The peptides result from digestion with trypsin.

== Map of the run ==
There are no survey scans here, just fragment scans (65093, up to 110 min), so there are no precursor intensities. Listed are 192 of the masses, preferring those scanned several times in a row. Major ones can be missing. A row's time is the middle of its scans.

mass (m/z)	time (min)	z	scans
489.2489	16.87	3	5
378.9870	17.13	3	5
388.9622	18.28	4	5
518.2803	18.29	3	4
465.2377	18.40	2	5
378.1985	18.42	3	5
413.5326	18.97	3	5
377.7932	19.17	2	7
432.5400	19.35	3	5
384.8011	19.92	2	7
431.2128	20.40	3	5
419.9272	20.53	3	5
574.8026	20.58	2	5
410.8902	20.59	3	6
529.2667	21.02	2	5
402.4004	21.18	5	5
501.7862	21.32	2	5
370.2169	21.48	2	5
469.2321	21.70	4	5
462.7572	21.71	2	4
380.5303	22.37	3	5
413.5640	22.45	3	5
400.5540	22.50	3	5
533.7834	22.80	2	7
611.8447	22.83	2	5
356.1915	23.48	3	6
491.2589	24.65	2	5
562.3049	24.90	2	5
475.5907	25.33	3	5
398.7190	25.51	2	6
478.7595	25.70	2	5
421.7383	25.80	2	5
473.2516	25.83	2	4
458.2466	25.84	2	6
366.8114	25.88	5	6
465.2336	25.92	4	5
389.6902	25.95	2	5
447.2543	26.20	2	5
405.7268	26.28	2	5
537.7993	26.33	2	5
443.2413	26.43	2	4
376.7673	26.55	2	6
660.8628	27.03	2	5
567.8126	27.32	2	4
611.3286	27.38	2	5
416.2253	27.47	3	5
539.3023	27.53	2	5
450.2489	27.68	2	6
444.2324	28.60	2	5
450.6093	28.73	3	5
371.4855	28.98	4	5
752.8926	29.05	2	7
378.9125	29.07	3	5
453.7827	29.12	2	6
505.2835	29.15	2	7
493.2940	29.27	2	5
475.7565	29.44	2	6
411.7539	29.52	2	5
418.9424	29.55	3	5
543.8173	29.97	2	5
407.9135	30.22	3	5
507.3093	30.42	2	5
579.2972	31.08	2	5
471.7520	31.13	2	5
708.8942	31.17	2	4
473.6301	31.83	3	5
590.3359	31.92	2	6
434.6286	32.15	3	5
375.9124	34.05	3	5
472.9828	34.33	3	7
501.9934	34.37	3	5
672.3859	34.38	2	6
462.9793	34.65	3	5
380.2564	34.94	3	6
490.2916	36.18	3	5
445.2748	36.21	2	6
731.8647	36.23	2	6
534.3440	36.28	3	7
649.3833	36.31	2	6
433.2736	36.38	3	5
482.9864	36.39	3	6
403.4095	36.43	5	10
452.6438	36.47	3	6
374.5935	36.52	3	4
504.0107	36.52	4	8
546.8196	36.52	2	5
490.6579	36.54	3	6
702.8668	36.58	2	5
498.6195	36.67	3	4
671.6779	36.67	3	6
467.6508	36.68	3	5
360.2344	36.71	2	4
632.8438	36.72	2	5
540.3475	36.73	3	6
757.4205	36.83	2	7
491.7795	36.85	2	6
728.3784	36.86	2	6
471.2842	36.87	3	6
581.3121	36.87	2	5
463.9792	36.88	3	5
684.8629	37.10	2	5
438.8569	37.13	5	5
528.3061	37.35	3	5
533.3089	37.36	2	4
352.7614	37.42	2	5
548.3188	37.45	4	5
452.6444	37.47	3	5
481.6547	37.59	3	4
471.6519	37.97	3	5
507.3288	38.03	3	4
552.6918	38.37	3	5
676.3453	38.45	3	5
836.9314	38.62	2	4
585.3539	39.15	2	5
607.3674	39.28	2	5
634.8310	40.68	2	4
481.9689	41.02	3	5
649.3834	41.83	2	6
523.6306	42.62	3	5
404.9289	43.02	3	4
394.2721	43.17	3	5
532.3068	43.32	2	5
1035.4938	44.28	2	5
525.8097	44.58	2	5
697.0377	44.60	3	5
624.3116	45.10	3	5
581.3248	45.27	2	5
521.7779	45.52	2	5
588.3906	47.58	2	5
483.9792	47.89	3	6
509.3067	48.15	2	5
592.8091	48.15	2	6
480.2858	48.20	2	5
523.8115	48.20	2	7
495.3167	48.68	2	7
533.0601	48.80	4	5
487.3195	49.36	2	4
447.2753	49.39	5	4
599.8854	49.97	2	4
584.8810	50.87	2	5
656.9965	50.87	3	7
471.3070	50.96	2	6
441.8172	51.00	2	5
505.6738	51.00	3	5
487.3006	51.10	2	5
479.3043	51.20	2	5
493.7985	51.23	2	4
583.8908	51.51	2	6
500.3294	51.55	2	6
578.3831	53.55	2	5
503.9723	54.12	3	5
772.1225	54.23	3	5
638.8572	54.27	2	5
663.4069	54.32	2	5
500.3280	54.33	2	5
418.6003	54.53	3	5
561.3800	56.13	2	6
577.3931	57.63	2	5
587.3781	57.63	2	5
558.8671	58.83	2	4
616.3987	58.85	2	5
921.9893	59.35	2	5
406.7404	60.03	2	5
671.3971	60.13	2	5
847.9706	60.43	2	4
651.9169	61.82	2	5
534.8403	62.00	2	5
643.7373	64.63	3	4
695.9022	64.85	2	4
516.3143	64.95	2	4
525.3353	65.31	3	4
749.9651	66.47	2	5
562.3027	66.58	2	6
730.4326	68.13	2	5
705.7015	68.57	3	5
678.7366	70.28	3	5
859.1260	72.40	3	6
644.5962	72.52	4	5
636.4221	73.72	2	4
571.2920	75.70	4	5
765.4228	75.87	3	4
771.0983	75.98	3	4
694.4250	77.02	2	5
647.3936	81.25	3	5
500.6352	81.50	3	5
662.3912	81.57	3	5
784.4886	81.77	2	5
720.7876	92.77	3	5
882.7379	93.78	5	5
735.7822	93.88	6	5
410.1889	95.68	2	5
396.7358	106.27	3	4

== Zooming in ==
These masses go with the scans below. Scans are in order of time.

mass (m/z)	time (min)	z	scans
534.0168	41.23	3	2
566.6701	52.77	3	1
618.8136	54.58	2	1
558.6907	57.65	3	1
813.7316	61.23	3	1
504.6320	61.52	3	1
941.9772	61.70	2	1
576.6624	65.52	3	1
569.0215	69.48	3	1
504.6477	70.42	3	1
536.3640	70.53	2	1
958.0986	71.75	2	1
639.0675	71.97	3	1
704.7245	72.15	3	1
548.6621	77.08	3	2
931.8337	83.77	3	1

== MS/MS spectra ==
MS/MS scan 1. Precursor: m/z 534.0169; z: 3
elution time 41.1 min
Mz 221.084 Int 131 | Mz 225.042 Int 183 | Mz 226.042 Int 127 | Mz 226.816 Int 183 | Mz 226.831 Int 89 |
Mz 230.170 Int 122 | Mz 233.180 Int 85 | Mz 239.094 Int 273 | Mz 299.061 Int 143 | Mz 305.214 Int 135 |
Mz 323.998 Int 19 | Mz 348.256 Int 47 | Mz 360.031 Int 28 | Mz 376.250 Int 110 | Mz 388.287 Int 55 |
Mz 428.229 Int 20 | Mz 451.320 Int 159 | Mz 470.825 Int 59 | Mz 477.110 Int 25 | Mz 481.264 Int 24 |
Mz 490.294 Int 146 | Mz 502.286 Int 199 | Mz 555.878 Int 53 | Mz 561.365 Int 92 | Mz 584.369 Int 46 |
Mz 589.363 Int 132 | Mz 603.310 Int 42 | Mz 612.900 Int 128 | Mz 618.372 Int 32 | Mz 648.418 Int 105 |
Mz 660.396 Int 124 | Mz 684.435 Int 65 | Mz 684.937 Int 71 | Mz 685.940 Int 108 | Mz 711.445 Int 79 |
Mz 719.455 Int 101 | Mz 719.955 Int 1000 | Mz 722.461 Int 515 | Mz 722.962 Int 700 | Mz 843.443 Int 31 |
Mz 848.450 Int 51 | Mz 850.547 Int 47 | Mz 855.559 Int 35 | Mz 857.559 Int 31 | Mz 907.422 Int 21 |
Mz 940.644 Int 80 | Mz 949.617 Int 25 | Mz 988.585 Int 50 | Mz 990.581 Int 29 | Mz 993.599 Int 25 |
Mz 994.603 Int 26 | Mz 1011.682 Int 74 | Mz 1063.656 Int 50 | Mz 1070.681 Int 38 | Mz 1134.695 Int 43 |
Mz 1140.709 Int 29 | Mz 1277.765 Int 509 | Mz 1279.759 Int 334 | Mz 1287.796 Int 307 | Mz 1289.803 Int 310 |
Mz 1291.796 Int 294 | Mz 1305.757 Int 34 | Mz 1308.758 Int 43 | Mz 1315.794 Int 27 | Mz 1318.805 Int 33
What each peak is:
305.214: tag ion
348.256: a1
376.250: b1
451.320: y1
470.825: y3^2+
490.294: b2
555.878: y5^2+
561.365: a3
589.363: b3
612.900: y6^2+
660.396: b4
940.644: y3
1011.682: y4
Best match: (+304.21)-ANVAGK(+304.21)K(+304.21) (prob. 90%)

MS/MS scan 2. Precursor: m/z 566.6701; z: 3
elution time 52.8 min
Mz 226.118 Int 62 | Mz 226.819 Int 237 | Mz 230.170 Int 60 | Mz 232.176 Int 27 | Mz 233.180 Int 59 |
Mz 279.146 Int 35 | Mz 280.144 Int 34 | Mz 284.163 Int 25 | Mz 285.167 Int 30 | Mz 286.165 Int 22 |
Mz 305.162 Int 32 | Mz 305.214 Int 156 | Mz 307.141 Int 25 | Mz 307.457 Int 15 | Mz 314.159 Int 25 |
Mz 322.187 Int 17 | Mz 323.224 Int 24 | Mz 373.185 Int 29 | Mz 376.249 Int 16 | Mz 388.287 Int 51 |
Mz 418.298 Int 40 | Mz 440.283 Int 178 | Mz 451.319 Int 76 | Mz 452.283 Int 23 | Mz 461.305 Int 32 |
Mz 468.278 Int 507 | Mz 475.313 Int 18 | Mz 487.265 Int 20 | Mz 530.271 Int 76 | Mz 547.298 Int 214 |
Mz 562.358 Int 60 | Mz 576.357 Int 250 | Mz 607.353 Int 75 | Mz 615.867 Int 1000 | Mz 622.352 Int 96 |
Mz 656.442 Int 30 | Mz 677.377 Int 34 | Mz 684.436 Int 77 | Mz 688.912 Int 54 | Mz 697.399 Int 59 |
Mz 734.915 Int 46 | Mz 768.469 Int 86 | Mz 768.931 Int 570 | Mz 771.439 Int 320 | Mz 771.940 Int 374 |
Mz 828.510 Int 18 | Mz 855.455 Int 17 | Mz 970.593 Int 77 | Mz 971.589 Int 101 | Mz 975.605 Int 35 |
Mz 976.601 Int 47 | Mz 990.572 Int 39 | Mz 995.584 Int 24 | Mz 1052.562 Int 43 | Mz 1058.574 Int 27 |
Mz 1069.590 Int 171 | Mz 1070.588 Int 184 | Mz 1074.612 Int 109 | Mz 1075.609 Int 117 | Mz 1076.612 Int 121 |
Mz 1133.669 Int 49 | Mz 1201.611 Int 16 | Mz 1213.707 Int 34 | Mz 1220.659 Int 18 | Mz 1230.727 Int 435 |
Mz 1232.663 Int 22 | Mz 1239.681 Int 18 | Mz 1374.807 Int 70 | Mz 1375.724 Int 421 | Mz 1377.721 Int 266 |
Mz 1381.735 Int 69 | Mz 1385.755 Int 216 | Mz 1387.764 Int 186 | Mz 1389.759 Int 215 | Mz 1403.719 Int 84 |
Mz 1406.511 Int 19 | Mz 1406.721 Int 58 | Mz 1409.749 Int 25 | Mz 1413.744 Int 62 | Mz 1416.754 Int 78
What each peak is:
305.162: y2-17
305.214: tag ion
322.187: y2
373.185: internal PQF
440.283: a1
468.278: b1
530.271: y4-17
547.298: y4
576.357: b5^2+
607.353: y8-17^2+
615.867: y8^2+
622.352: b3
684.436: internal PGPK(+304.21)
688.912: b7^2+
1133.669: y7
1213.707: y8-17
1230.727: y8
Best match: (+304.21)-YPGPK(+304.21)PQFR (prob. 95%)

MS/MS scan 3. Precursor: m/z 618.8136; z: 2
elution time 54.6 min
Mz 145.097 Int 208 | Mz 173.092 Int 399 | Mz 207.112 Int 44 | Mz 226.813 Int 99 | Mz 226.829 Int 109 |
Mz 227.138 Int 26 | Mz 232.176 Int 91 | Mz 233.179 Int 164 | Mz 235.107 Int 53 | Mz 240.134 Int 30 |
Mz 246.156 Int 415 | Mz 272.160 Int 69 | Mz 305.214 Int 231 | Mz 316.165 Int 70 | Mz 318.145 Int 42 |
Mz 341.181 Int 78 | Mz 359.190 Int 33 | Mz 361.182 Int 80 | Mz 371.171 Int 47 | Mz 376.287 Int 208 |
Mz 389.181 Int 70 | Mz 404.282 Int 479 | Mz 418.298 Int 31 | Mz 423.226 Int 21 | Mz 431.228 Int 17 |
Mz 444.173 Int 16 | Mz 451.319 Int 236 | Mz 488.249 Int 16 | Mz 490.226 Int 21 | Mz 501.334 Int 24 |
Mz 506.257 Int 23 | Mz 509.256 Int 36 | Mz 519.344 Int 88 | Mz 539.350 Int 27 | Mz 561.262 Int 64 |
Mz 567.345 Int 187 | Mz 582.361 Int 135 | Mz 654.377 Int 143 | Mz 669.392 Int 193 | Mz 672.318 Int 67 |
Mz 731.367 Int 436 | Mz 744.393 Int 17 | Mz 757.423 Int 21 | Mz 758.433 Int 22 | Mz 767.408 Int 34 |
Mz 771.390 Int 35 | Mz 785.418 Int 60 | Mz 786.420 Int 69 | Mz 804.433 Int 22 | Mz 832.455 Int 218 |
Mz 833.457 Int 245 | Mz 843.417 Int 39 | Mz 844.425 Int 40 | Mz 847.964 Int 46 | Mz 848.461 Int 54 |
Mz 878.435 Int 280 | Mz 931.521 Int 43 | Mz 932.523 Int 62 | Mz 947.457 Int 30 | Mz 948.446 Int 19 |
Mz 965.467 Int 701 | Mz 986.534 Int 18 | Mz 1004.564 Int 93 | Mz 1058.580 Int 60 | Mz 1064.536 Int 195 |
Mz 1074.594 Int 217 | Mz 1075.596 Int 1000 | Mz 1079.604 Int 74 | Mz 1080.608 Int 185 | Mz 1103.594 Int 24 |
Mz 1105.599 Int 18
What each peak is:
145.097: a2
173.092: b2
246.156: y2
272.160: b3
341.181: b4-18
359.190: b4
361.182: y3
488.249: b5-18
490.226: y4
506.257: b5
561.262: y5
731.367: y7
878.435: y8
947.457: y9-18
948.446: y9-17
965.467: y9
1064.536: y10
Best match: TAVSFLGAEDAR (prob. 99%)

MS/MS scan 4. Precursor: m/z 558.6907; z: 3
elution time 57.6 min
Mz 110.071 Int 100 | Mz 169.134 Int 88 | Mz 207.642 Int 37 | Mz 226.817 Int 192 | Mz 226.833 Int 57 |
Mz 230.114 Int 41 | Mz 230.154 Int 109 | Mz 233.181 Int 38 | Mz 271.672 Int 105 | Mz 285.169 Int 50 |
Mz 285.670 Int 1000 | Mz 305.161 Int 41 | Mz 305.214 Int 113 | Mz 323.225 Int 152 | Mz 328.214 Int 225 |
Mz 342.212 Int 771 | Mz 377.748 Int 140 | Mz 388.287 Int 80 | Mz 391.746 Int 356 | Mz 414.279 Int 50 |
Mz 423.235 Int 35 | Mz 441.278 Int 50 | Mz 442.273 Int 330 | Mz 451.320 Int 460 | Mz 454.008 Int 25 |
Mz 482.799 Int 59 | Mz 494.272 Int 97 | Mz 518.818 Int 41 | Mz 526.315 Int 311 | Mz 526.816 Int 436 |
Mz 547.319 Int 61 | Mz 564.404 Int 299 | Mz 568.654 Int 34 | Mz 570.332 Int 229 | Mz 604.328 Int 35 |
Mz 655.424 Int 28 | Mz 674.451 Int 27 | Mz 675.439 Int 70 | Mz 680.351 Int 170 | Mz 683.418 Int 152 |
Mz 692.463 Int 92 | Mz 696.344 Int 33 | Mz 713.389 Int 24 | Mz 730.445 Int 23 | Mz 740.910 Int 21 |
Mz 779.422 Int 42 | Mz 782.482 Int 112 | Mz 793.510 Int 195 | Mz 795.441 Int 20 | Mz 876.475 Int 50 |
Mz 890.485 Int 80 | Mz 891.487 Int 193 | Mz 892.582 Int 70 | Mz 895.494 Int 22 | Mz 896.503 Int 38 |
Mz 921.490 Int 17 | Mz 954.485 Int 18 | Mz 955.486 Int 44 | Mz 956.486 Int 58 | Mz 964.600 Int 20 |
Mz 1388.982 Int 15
What each peak is:
110.071: Imm-H
230.114: internal TQ
285.670: b2^2+
305.214: tag ion
342.212: b3^2+
391.746: b4^2+
414.279: a1
441.278: b5^2+
442.273: b1
451.320: y1
482.799: b6-18^2+
547.319: b7-17^2+
564.404: y2
570.332: b2
655.424: a3
674.451: y3-18
675.439: y3-17
683.418: b3
692.463: y3
782.482: b4
793.510: y4
892.582: y5
Best match: (+304.21)-HQLVVTQLK(+304.21) (prob. 99%)

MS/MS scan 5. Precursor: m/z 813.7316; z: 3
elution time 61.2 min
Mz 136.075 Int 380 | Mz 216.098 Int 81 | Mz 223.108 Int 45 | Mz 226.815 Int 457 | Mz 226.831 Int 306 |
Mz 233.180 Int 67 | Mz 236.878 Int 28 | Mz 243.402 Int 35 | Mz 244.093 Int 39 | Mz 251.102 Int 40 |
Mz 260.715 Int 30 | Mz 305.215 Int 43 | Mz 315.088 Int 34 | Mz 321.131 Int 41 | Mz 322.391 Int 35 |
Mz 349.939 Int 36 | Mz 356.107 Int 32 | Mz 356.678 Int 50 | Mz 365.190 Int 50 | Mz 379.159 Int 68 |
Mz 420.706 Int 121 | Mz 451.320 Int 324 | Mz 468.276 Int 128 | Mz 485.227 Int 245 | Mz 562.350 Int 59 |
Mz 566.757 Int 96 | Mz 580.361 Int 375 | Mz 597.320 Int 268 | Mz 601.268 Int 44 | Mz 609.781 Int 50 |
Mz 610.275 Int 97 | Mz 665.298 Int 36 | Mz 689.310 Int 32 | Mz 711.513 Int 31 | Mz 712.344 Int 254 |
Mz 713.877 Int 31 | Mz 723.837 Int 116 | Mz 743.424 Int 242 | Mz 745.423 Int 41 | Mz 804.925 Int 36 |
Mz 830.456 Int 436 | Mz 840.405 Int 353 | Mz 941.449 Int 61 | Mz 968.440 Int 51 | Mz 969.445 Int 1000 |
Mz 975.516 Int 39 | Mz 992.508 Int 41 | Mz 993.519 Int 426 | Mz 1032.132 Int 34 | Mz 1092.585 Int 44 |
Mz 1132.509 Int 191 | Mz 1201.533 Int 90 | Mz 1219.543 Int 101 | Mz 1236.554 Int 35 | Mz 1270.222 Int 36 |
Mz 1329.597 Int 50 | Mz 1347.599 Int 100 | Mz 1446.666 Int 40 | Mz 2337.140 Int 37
What each peak is:
136.075: Imm-Y
216.098: internal SQ
223.108: internal YS-28
244.093: internal DQ
251.102: internal YS
305.215: tag ion
379.159: internal YSQ
451.320: y1
468.276: b1
562.350: y2-18
580.361: y2
597.320: b2
712.344: b3
743.424: y3
830.456: y4
840.405: b4
941.449: a5
969.445: b5
975.516: y5-18
993.519: y5
1092.585: y6
1132.509: b6
1201.533: b7-18
1219.543: b7
1329.597: b8-18
1347.599: b8
1446.666: b9
Best match: (+304.21)-YEDQEYSQVYSYEK(+304.21) (prob. 99%)

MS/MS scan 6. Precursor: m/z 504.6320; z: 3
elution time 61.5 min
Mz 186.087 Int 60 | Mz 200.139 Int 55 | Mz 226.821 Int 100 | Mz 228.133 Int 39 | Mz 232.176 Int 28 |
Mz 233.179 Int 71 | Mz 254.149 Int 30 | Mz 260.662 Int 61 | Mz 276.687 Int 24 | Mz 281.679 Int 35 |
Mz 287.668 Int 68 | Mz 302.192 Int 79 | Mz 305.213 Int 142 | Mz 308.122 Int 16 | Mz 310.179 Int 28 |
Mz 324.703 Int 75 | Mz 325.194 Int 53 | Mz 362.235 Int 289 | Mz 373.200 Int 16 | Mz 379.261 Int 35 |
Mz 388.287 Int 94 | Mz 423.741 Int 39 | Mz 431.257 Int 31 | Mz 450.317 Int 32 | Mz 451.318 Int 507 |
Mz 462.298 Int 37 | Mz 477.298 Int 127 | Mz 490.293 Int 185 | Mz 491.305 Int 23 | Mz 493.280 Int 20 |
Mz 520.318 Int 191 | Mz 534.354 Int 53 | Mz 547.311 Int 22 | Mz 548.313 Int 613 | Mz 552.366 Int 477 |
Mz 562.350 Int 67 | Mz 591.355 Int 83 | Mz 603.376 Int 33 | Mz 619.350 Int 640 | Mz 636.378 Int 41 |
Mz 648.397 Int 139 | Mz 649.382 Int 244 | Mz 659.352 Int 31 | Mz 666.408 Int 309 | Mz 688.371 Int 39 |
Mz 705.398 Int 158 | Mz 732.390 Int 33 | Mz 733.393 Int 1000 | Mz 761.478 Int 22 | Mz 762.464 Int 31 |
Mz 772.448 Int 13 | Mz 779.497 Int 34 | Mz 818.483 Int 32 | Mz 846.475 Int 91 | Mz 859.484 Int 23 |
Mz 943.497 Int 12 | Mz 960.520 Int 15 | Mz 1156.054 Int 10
What each peak is:
186.087: internal AN
200.139: internal NL-28
228.133: internal NL
276.687: y2^2+
305.213: tag ion
324.703: y3-18^2+
325.194: y3-17^2+
362.235: b1
451.318: y1
520.318: a2
534.354: y2-18
548.313: b2
552.366: y2
591.355: a3
619.350: b3
648.397: y3-18
649.382: y3-17
666.408: y3
705.398: a4
733.393: b4
761.478: y4-18
762.464: y4-17
779.497: y4
818.483: a5
846.475: b5
943.497: b6-17
960.520: b6
Best match: (+304.21)-GWANLNTK(+304.21) (prob. 99%)

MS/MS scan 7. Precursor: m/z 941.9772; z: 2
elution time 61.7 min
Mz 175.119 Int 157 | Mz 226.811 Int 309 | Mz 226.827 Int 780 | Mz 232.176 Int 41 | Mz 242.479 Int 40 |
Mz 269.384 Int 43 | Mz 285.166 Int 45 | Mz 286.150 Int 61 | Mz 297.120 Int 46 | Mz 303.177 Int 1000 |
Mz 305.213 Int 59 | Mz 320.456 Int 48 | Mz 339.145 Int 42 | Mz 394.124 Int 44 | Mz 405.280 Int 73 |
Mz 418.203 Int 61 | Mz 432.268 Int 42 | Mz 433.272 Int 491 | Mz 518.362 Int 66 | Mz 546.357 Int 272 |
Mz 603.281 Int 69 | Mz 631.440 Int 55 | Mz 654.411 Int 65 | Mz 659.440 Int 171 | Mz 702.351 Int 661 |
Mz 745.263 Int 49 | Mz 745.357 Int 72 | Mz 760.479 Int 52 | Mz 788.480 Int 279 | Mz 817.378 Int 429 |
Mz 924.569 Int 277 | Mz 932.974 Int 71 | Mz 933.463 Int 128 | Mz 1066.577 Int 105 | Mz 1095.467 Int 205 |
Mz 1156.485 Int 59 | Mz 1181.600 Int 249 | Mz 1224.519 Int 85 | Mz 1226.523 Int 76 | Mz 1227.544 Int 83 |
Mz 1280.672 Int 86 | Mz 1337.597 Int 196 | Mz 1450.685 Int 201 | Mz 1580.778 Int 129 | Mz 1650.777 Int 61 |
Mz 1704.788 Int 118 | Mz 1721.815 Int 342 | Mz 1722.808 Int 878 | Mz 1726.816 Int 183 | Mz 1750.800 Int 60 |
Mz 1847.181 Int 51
What each peak is:
175.119: y1
285.166: y2-18
286.150: y2-17
303.177: y2
305.213: tag ion
394.124: internal YDD
405.280: a1
418.203: y3
433.272: b1
518.362: a2
546.357: b2
603.281: y5
631.440: a3
659.440: b3
702.351: y6
788.480: b4
817.378: y7
932.974: parent-18^2+
933.463: parent-17^2+
1066.577: b6
1095.467: y9
1181.600: b7
1224.519: y10
1280.672: b8
1337.597: y11
1450.685: y12
1580.778: b11
Best match: (+304.21)-QLLEYDDVANDQR (prob. 99%)

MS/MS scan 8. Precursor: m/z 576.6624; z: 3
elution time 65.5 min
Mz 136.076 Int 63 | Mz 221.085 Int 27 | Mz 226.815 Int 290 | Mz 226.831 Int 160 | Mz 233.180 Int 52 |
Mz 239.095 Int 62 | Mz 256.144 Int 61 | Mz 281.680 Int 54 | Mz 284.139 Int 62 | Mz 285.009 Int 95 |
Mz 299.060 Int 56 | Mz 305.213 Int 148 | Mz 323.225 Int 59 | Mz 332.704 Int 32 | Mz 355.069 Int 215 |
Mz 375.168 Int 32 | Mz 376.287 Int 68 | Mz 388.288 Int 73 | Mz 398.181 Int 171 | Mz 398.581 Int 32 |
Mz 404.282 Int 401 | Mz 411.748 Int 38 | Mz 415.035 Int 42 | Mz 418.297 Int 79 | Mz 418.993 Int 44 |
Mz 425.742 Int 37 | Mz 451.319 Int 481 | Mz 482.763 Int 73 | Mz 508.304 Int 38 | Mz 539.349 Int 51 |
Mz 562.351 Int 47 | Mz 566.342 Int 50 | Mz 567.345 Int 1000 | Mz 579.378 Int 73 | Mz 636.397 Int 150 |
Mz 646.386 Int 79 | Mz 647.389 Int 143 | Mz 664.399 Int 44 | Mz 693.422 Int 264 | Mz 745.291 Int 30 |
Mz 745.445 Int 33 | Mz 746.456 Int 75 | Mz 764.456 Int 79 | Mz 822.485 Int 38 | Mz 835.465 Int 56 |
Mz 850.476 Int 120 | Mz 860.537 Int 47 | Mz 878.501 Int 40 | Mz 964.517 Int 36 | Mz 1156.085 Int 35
What each peak is:
136.076: Imm-Y
256.144: internal PW-28
281.680: y2-17^2+
284.139: internal PW
305.213: tag ion
376.287: a1
398.181: internal PWN
404.282: b1
451.319: y1
539.349: a2
562.351: y2-17
567.345: b2
579.378: y2
636.397: y3
646.386: b3-18
664.399: b3
693.422: y4
764.456: y5
822.485: a4
850.476: b4
878.501: y6
964.517: b5
Best match: (+304.21)-VYPWNAGGQK(+304.21) (prob. 99%)

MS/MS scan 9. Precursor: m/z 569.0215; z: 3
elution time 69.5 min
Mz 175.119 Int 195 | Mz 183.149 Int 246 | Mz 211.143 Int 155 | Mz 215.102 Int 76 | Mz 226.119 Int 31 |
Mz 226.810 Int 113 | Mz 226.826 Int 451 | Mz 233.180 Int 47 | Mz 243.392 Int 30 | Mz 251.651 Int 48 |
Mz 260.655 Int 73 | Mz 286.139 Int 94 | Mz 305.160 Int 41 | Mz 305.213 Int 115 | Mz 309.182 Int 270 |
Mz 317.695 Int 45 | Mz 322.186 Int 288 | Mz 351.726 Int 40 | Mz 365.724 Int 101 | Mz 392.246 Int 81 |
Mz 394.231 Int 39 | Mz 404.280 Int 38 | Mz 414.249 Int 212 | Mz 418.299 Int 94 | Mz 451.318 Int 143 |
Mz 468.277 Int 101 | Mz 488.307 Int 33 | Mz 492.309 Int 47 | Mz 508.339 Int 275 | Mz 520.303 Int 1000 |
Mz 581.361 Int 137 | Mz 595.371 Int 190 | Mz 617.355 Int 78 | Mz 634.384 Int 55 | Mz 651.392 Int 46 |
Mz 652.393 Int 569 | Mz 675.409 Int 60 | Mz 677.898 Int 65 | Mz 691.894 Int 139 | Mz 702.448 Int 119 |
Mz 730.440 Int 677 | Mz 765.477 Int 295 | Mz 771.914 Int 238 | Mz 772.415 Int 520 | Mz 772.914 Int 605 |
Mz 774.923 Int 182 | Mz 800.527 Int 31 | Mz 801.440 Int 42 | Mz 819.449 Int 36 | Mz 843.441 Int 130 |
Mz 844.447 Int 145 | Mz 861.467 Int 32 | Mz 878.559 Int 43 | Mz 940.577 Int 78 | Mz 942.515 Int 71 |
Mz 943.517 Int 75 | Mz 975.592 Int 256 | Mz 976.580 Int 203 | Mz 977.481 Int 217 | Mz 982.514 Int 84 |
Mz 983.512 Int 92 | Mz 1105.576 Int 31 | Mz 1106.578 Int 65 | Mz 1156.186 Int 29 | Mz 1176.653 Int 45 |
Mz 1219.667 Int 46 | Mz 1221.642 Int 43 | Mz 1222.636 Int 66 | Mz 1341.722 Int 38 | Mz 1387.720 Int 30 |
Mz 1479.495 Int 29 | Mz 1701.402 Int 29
What each peak is:
305.213: tag ion
317.695: y4-18^2+
392.246: b1
451.318: y1
468.277: internal PIIGS
488.307: y7^2+
492.309: a2
508.339: y2
520.303: b2
595.371: y3
617.355: b3
634.384: y4-18
652.393: y4
702.448: a4
730.440: b4
765.477: y5
878.559: y6
940.577: b6
Best match: (+304.21)-SQPLPIIGSGK(+304.21) (prob. 99%)

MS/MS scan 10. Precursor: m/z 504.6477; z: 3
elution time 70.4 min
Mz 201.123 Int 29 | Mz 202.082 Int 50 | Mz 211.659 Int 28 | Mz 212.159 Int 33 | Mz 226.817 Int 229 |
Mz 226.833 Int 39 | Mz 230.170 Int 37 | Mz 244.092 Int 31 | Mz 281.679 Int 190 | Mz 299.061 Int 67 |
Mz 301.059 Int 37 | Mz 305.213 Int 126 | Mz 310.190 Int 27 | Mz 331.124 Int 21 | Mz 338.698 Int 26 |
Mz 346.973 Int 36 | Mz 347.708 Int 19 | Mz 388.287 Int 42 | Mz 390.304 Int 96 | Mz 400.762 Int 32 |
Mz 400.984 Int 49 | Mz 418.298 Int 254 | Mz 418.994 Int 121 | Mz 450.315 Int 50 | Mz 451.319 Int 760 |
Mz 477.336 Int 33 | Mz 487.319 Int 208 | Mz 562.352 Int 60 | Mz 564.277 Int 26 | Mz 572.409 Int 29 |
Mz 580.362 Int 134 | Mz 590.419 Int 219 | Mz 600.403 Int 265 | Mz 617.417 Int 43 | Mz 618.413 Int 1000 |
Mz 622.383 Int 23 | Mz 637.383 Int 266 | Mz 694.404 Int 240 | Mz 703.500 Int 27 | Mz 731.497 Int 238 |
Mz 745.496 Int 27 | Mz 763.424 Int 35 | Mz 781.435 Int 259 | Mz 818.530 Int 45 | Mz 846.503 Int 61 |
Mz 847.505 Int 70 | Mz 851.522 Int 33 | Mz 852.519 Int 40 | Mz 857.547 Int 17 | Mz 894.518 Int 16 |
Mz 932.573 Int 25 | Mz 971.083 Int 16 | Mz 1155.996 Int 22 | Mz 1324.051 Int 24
What each peak is:
201.123: internal SI
202.082: internal SGG
244.092: internal GGE
281.679: y2-18^2+
305.213: tag ion
310.190: y3-18^2+
331.124: internal SGGE
338.698: y4-18^2+
347.708: y4^2+
390.304: a1
418.298: b1
451.319: y1
477.336: a2
487.319: b2-18
562.352: y2-18
580.362: y2
590.419: a3
600.403: b3-18
618.413: b3
637.383: y3
694.404: y4
703.500: a4
731.497: b4
763.424: y5-18
781.435: y5
818.530: b5
857.547: b6-18
894.518: y6
932.573: b7
Best match: (+304.21)-ISILSGGEK(+304.21) (prob. 99%)

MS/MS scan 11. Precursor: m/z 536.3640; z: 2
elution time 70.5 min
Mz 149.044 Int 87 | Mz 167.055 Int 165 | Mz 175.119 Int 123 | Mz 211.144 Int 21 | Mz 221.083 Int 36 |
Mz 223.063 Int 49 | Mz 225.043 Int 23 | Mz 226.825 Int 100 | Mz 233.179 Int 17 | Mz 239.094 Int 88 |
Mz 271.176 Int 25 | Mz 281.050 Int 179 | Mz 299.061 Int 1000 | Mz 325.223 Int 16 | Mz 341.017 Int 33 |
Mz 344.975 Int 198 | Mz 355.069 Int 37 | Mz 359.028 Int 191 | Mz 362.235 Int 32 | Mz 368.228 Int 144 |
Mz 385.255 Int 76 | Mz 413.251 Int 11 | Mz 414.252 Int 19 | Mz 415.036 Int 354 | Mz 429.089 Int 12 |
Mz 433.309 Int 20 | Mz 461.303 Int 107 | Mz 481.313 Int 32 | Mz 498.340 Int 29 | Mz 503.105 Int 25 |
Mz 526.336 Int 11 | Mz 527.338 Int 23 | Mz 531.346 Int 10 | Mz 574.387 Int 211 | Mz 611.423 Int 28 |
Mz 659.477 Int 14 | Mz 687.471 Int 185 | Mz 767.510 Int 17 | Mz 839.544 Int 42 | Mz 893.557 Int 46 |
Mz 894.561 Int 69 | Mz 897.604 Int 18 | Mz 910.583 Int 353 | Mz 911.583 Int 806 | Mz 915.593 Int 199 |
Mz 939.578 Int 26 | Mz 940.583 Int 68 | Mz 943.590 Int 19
What each peak is:
175.119: y1
271.176: y2-17
362.235: b1
368.228: y3-17
385.255: y3
433.309: a2
461.303: b2
481.313: y4-17
498.340: y4
574.387: b3
611.423: y5
659.477: a4
687.471: b4
897.604: b6
Best match: (+304.21)-GVILPLR (prob. 99%)

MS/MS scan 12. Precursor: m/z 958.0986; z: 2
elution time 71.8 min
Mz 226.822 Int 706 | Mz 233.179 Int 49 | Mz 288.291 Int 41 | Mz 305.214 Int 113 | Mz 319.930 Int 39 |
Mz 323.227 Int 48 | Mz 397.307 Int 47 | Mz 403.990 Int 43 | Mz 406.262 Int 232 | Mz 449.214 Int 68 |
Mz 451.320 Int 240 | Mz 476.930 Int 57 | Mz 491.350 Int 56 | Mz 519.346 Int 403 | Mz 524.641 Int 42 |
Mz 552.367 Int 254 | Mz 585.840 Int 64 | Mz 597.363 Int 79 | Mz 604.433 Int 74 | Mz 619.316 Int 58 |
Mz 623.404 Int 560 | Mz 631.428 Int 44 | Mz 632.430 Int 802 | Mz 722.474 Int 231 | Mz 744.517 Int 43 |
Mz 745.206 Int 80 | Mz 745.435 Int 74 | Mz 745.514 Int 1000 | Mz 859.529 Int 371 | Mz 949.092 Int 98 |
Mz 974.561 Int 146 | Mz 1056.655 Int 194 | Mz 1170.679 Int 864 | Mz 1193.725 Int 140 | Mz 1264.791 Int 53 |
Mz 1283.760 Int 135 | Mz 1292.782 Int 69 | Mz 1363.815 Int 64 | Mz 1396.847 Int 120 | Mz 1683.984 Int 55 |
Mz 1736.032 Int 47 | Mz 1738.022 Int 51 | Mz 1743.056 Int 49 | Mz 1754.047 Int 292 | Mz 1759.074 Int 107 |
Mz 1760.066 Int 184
What each peak is:
305.214: tag ion
406.262: b1
449.214: internal PVDH
451.320: y1
491.350: a2
519.346: b2
552.367: y2
585.840: y8^2+
597.363: b8^2+
604.433: a3
619.316: internal PVDHVA
623.404: y3
632.430: b3
722.474: y4
745.514: b4
859.529: y5
949.092: parent-18^2+
974.561: y6
1056.655: b7
1170.679: y8
1193.725: b8
1264.791: a9
1283.760: y9
1292.782: b9
1363.815: b10
1396.847: y10
Best match: (+304.21)-TILLPVDHVATK(+304.21) (prob. 99%)

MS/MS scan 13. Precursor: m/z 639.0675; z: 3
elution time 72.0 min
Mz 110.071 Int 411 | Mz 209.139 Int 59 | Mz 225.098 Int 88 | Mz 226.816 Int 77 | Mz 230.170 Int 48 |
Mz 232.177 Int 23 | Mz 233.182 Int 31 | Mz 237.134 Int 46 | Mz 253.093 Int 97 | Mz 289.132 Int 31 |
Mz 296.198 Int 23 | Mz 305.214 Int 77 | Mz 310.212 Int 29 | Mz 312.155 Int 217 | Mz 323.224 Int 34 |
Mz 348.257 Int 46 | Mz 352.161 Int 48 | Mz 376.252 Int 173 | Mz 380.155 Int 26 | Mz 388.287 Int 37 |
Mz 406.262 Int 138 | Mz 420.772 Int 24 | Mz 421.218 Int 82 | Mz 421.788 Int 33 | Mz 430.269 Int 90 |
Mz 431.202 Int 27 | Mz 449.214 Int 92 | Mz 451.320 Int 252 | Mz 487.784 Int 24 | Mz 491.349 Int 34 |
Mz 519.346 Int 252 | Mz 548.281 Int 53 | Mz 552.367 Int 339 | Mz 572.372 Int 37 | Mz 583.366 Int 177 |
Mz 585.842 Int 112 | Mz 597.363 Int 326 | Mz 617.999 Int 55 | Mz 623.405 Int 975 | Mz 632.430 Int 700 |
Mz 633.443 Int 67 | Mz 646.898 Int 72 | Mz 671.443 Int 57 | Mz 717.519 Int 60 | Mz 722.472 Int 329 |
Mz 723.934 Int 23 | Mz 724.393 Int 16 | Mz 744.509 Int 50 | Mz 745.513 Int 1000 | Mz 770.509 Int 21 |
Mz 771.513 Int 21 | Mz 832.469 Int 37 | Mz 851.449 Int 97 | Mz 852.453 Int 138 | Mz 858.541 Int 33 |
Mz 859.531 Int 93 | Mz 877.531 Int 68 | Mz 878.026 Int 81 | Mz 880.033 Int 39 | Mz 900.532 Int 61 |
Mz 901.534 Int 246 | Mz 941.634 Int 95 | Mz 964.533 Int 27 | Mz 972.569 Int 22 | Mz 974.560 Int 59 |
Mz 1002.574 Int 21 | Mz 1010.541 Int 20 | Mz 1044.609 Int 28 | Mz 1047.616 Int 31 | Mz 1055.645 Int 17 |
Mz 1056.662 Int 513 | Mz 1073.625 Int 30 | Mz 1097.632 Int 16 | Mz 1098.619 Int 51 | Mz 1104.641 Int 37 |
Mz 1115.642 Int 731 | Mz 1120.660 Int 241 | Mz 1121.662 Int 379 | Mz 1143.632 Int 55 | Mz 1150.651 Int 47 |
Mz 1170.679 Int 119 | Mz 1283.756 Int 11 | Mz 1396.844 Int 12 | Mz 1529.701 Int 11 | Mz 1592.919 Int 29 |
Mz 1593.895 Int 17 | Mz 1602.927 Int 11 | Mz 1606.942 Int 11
Same neutral mass as scan 12, at another charge and at about the same time. Recurring here: scan 12's y3, y4, y5, y6, y8, y8^2+, y9 and y10.
What each peak is:
110.071: Imm-H
209.139: internal HV-28
225.098: internal DH-28
237.134: internal HV
253.093: internal DH
305.214: tag ion
310.212: internal LPV
312.155: internal PVD
352.161: internal VDH
406.262: b1
430.269: y5^2+
449.214: internal PVDH
451.320: y1
487.784: y6^2+
491.349: a2
519.346: b2
548.281: internal PVDHV
552.367: y2
585.842: y8^2+
597.363: b8^2+
623.405: y3
632.430: b3
646.898: b9^2+
717.519: a4
722.472: y4
723.934: b11-18^2+
745.513: b4
859.531: y5
941.634: b6
974.560: y6
1056.662: b7
1073.625: y7
1170.679: y8
1283.756: y9
1396.844: y10
Best match: (+304.21)-TILLPVDHVATK(+304.21) (prob. 99%)
Probably co-isolated: (+304.21)-APVVVSIMR, charge 2, m/z 638.39; its peaks: b3 572.372, b4 671.443, b5 770.509, y8 900.532

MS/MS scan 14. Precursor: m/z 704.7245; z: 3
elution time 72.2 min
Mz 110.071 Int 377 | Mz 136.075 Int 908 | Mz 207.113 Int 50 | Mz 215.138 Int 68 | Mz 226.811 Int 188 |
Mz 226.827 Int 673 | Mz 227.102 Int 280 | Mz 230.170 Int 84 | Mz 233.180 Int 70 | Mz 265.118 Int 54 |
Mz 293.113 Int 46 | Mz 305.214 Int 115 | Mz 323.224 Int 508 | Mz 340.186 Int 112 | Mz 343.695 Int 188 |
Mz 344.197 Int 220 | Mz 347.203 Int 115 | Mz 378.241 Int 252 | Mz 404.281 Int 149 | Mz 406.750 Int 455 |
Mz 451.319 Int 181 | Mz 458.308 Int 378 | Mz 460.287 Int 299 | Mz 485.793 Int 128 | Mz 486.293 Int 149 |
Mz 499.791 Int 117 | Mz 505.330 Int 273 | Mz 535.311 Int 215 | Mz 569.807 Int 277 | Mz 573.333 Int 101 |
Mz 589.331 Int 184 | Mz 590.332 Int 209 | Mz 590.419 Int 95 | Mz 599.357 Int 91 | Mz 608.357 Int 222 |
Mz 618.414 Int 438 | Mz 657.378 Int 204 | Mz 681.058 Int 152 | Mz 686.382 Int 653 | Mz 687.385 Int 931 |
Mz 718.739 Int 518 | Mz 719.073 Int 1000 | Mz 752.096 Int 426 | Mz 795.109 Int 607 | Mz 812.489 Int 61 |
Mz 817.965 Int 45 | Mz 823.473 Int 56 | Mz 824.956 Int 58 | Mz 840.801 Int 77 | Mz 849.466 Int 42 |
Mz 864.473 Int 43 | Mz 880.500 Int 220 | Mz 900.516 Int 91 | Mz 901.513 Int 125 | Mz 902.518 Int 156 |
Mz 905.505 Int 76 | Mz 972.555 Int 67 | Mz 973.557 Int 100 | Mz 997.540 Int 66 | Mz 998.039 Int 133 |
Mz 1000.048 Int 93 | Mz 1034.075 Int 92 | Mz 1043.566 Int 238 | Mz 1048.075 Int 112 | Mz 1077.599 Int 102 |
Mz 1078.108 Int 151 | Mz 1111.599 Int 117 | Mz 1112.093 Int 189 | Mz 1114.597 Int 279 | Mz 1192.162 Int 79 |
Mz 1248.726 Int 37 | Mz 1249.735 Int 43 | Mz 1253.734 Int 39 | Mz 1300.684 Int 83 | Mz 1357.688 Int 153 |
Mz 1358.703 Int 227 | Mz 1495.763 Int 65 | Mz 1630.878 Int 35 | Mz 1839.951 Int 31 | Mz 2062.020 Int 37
What each peak is:
110.071: Imm-H
136.075: Imm-Y
305.214: tag ion
378.241: b4^2+
404.281: b1
406.750: b5^2+
458.308: y4
499.791: b6^2+
505.330: b2
535.311: b7^2+
573.333: y5
590.419: a3
618.414: b3
812.489: b5
823.473: y7
880.500: y8
1043.566: y9
1114.597: y10
1300.684: y11
1357.688: y12
1358.703: y12 isotope
Best match: (+304.21)-VTIHGWAYGIHDGLLR (prob. 99%)

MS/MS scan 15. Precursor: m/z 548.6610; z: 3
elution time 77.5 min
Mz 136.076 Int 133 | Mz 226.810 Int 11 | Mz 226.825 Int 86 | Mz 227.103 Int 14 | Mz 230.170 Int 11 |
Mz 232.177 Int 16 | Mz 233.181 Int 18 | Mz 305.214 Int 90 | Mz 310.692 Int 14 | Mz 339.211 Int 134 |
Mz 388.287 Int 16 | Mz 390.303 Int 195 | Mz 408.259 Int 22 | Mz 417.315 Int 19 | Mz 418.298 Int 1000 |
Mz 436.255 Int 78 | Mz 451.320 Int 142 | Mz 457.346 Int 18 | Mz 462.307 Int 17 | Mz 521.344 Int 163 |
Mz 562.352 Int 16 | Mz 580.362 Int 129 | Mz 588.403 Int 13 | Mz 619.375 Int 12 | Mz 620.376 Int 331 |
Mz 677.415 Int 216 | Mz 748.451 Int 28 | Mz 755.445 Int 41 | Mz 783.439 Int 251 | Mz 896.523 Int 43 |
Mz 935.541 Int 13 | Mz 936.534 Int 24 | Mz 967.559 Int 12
What each peak is:
136.076: Imm-Y
227.103: internal PE
305.214: tag ion
339.211: y3^2+
408.259: a1
436.255: b1
451.320: y1
521.344: a2
562.352: y2-18
580.362: y2
620.376: b3
677.415: y3
748.451: y4
755.445: a4
783.439: b4
896.523: b5
967.559: b6
Best match: (+304.21)-MIAYLAPEK(+304.21) (prob. 99%)

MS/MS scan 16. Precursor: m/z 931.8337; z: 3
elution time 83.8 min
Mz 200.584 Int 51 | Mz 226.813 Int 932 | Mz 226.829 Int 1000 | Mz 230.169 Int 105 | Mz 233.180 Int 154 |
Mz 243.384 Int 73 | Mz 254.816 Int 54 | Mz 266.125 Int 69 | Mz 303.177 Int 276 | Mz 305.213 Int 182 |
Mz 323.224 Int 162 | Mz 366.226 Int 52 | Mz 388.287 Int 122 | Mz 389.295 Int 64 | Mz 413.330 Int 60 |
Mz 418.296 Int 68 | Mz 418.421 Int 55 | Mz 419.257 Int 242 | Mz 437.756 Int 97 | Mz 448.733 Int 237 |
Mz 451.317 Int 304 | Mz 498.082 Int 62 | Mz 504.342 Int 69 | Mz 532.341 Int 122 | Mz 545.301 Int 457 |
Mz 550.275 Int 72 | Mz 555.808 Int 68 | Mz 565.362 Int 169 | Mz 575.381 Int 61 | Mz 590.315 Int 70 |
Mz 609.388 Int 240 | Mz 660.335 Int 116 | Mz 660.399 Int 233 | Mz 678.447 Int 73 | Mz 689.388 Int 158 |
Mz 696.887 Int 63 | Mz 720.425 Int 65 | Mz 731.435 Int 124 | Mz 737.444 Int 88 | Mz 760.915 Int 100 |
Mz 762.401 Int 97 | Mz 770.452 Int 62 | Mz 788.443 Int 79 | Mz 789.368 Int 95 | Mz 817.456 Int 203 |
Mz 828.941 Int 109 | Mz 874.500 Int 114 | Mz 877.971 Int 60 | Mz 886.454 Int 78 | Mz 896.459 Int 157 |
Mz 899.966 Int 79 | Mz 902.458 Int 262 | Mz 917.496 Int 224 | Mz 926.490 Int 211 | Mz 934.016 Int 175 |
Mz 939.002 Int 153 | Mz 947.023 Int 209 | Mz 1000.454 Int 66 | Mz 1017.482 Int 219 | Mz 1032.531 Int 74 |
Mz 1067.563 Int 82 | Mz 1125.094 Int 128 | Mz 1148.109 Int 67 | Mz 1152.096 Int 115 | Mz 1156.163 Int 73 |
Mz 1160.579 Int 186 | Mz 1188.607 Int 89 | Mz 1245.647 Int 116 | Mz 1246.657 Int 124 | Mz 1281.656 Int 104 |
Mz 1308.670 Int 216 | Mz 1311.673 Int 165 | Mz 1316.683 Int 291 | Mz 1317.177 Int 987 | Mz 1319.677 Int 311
What each peak is:
303.177: y2
305.213: tag ion
419.257: b1
504.342: a2
532.341: b2
545.301: y4
660.335: y5
660.399: b3
731.435: b4
760.915: y10^2+
789.368: y6
817.456: y11^2+
902.458: y7
917.496: b6
939.002: y13^2+
1000.454: y8-17
1017.482: y8
1125.094: b15^2+
1160.579: b8
Best match: (+304.21)-NLQAADQDIAK(+304.21)DIEDLEQR (prob. 99%)

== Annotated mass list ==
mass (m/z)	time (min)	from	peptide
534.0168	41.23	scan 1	(+304.21)-ANVAGK(+304.21)K(+304.21)
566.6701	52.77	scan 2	(+304.21)-YPGPK(+304.21)PQFR
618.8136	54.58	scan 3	TAVSFLGAEDAR
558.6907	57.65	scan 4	(+304.21)-HQLVVTQLK(+304.21)
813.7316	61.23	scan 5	(+304.21)-YEDQEYSQVYSYEK(+304.21)
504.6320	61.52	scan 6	(+304.21)-GWANLNTK(+304.21)
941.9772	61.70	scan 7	(+304.21)-QLLEYDDVANDQR
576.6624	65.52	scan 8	(+304.21)-VYPWNAGGQK(+304.21)
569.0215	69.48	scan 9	(+304.21)-SQPLPIIGSGK(+304.21)
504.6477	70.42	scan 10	(+304.21)-ISILSGGEK(+304.21)
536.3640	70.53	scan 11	(+304.21)-GVILPLR
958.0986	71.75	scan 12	(+304.21)-TILLPVDHVATK(+304.21)
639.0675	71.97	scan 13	(+304.21)-TILLPVDHVATK(+304.21)
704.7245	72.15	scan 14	(+304.21)-VTIHGWAYGIHDGLLR
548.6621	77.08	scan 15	(+304.21)-MIAYLAPEK(+304.21)
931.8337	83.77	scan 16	(+304.21)-NLQAADQDIAK(+304.21)DIEDLEQR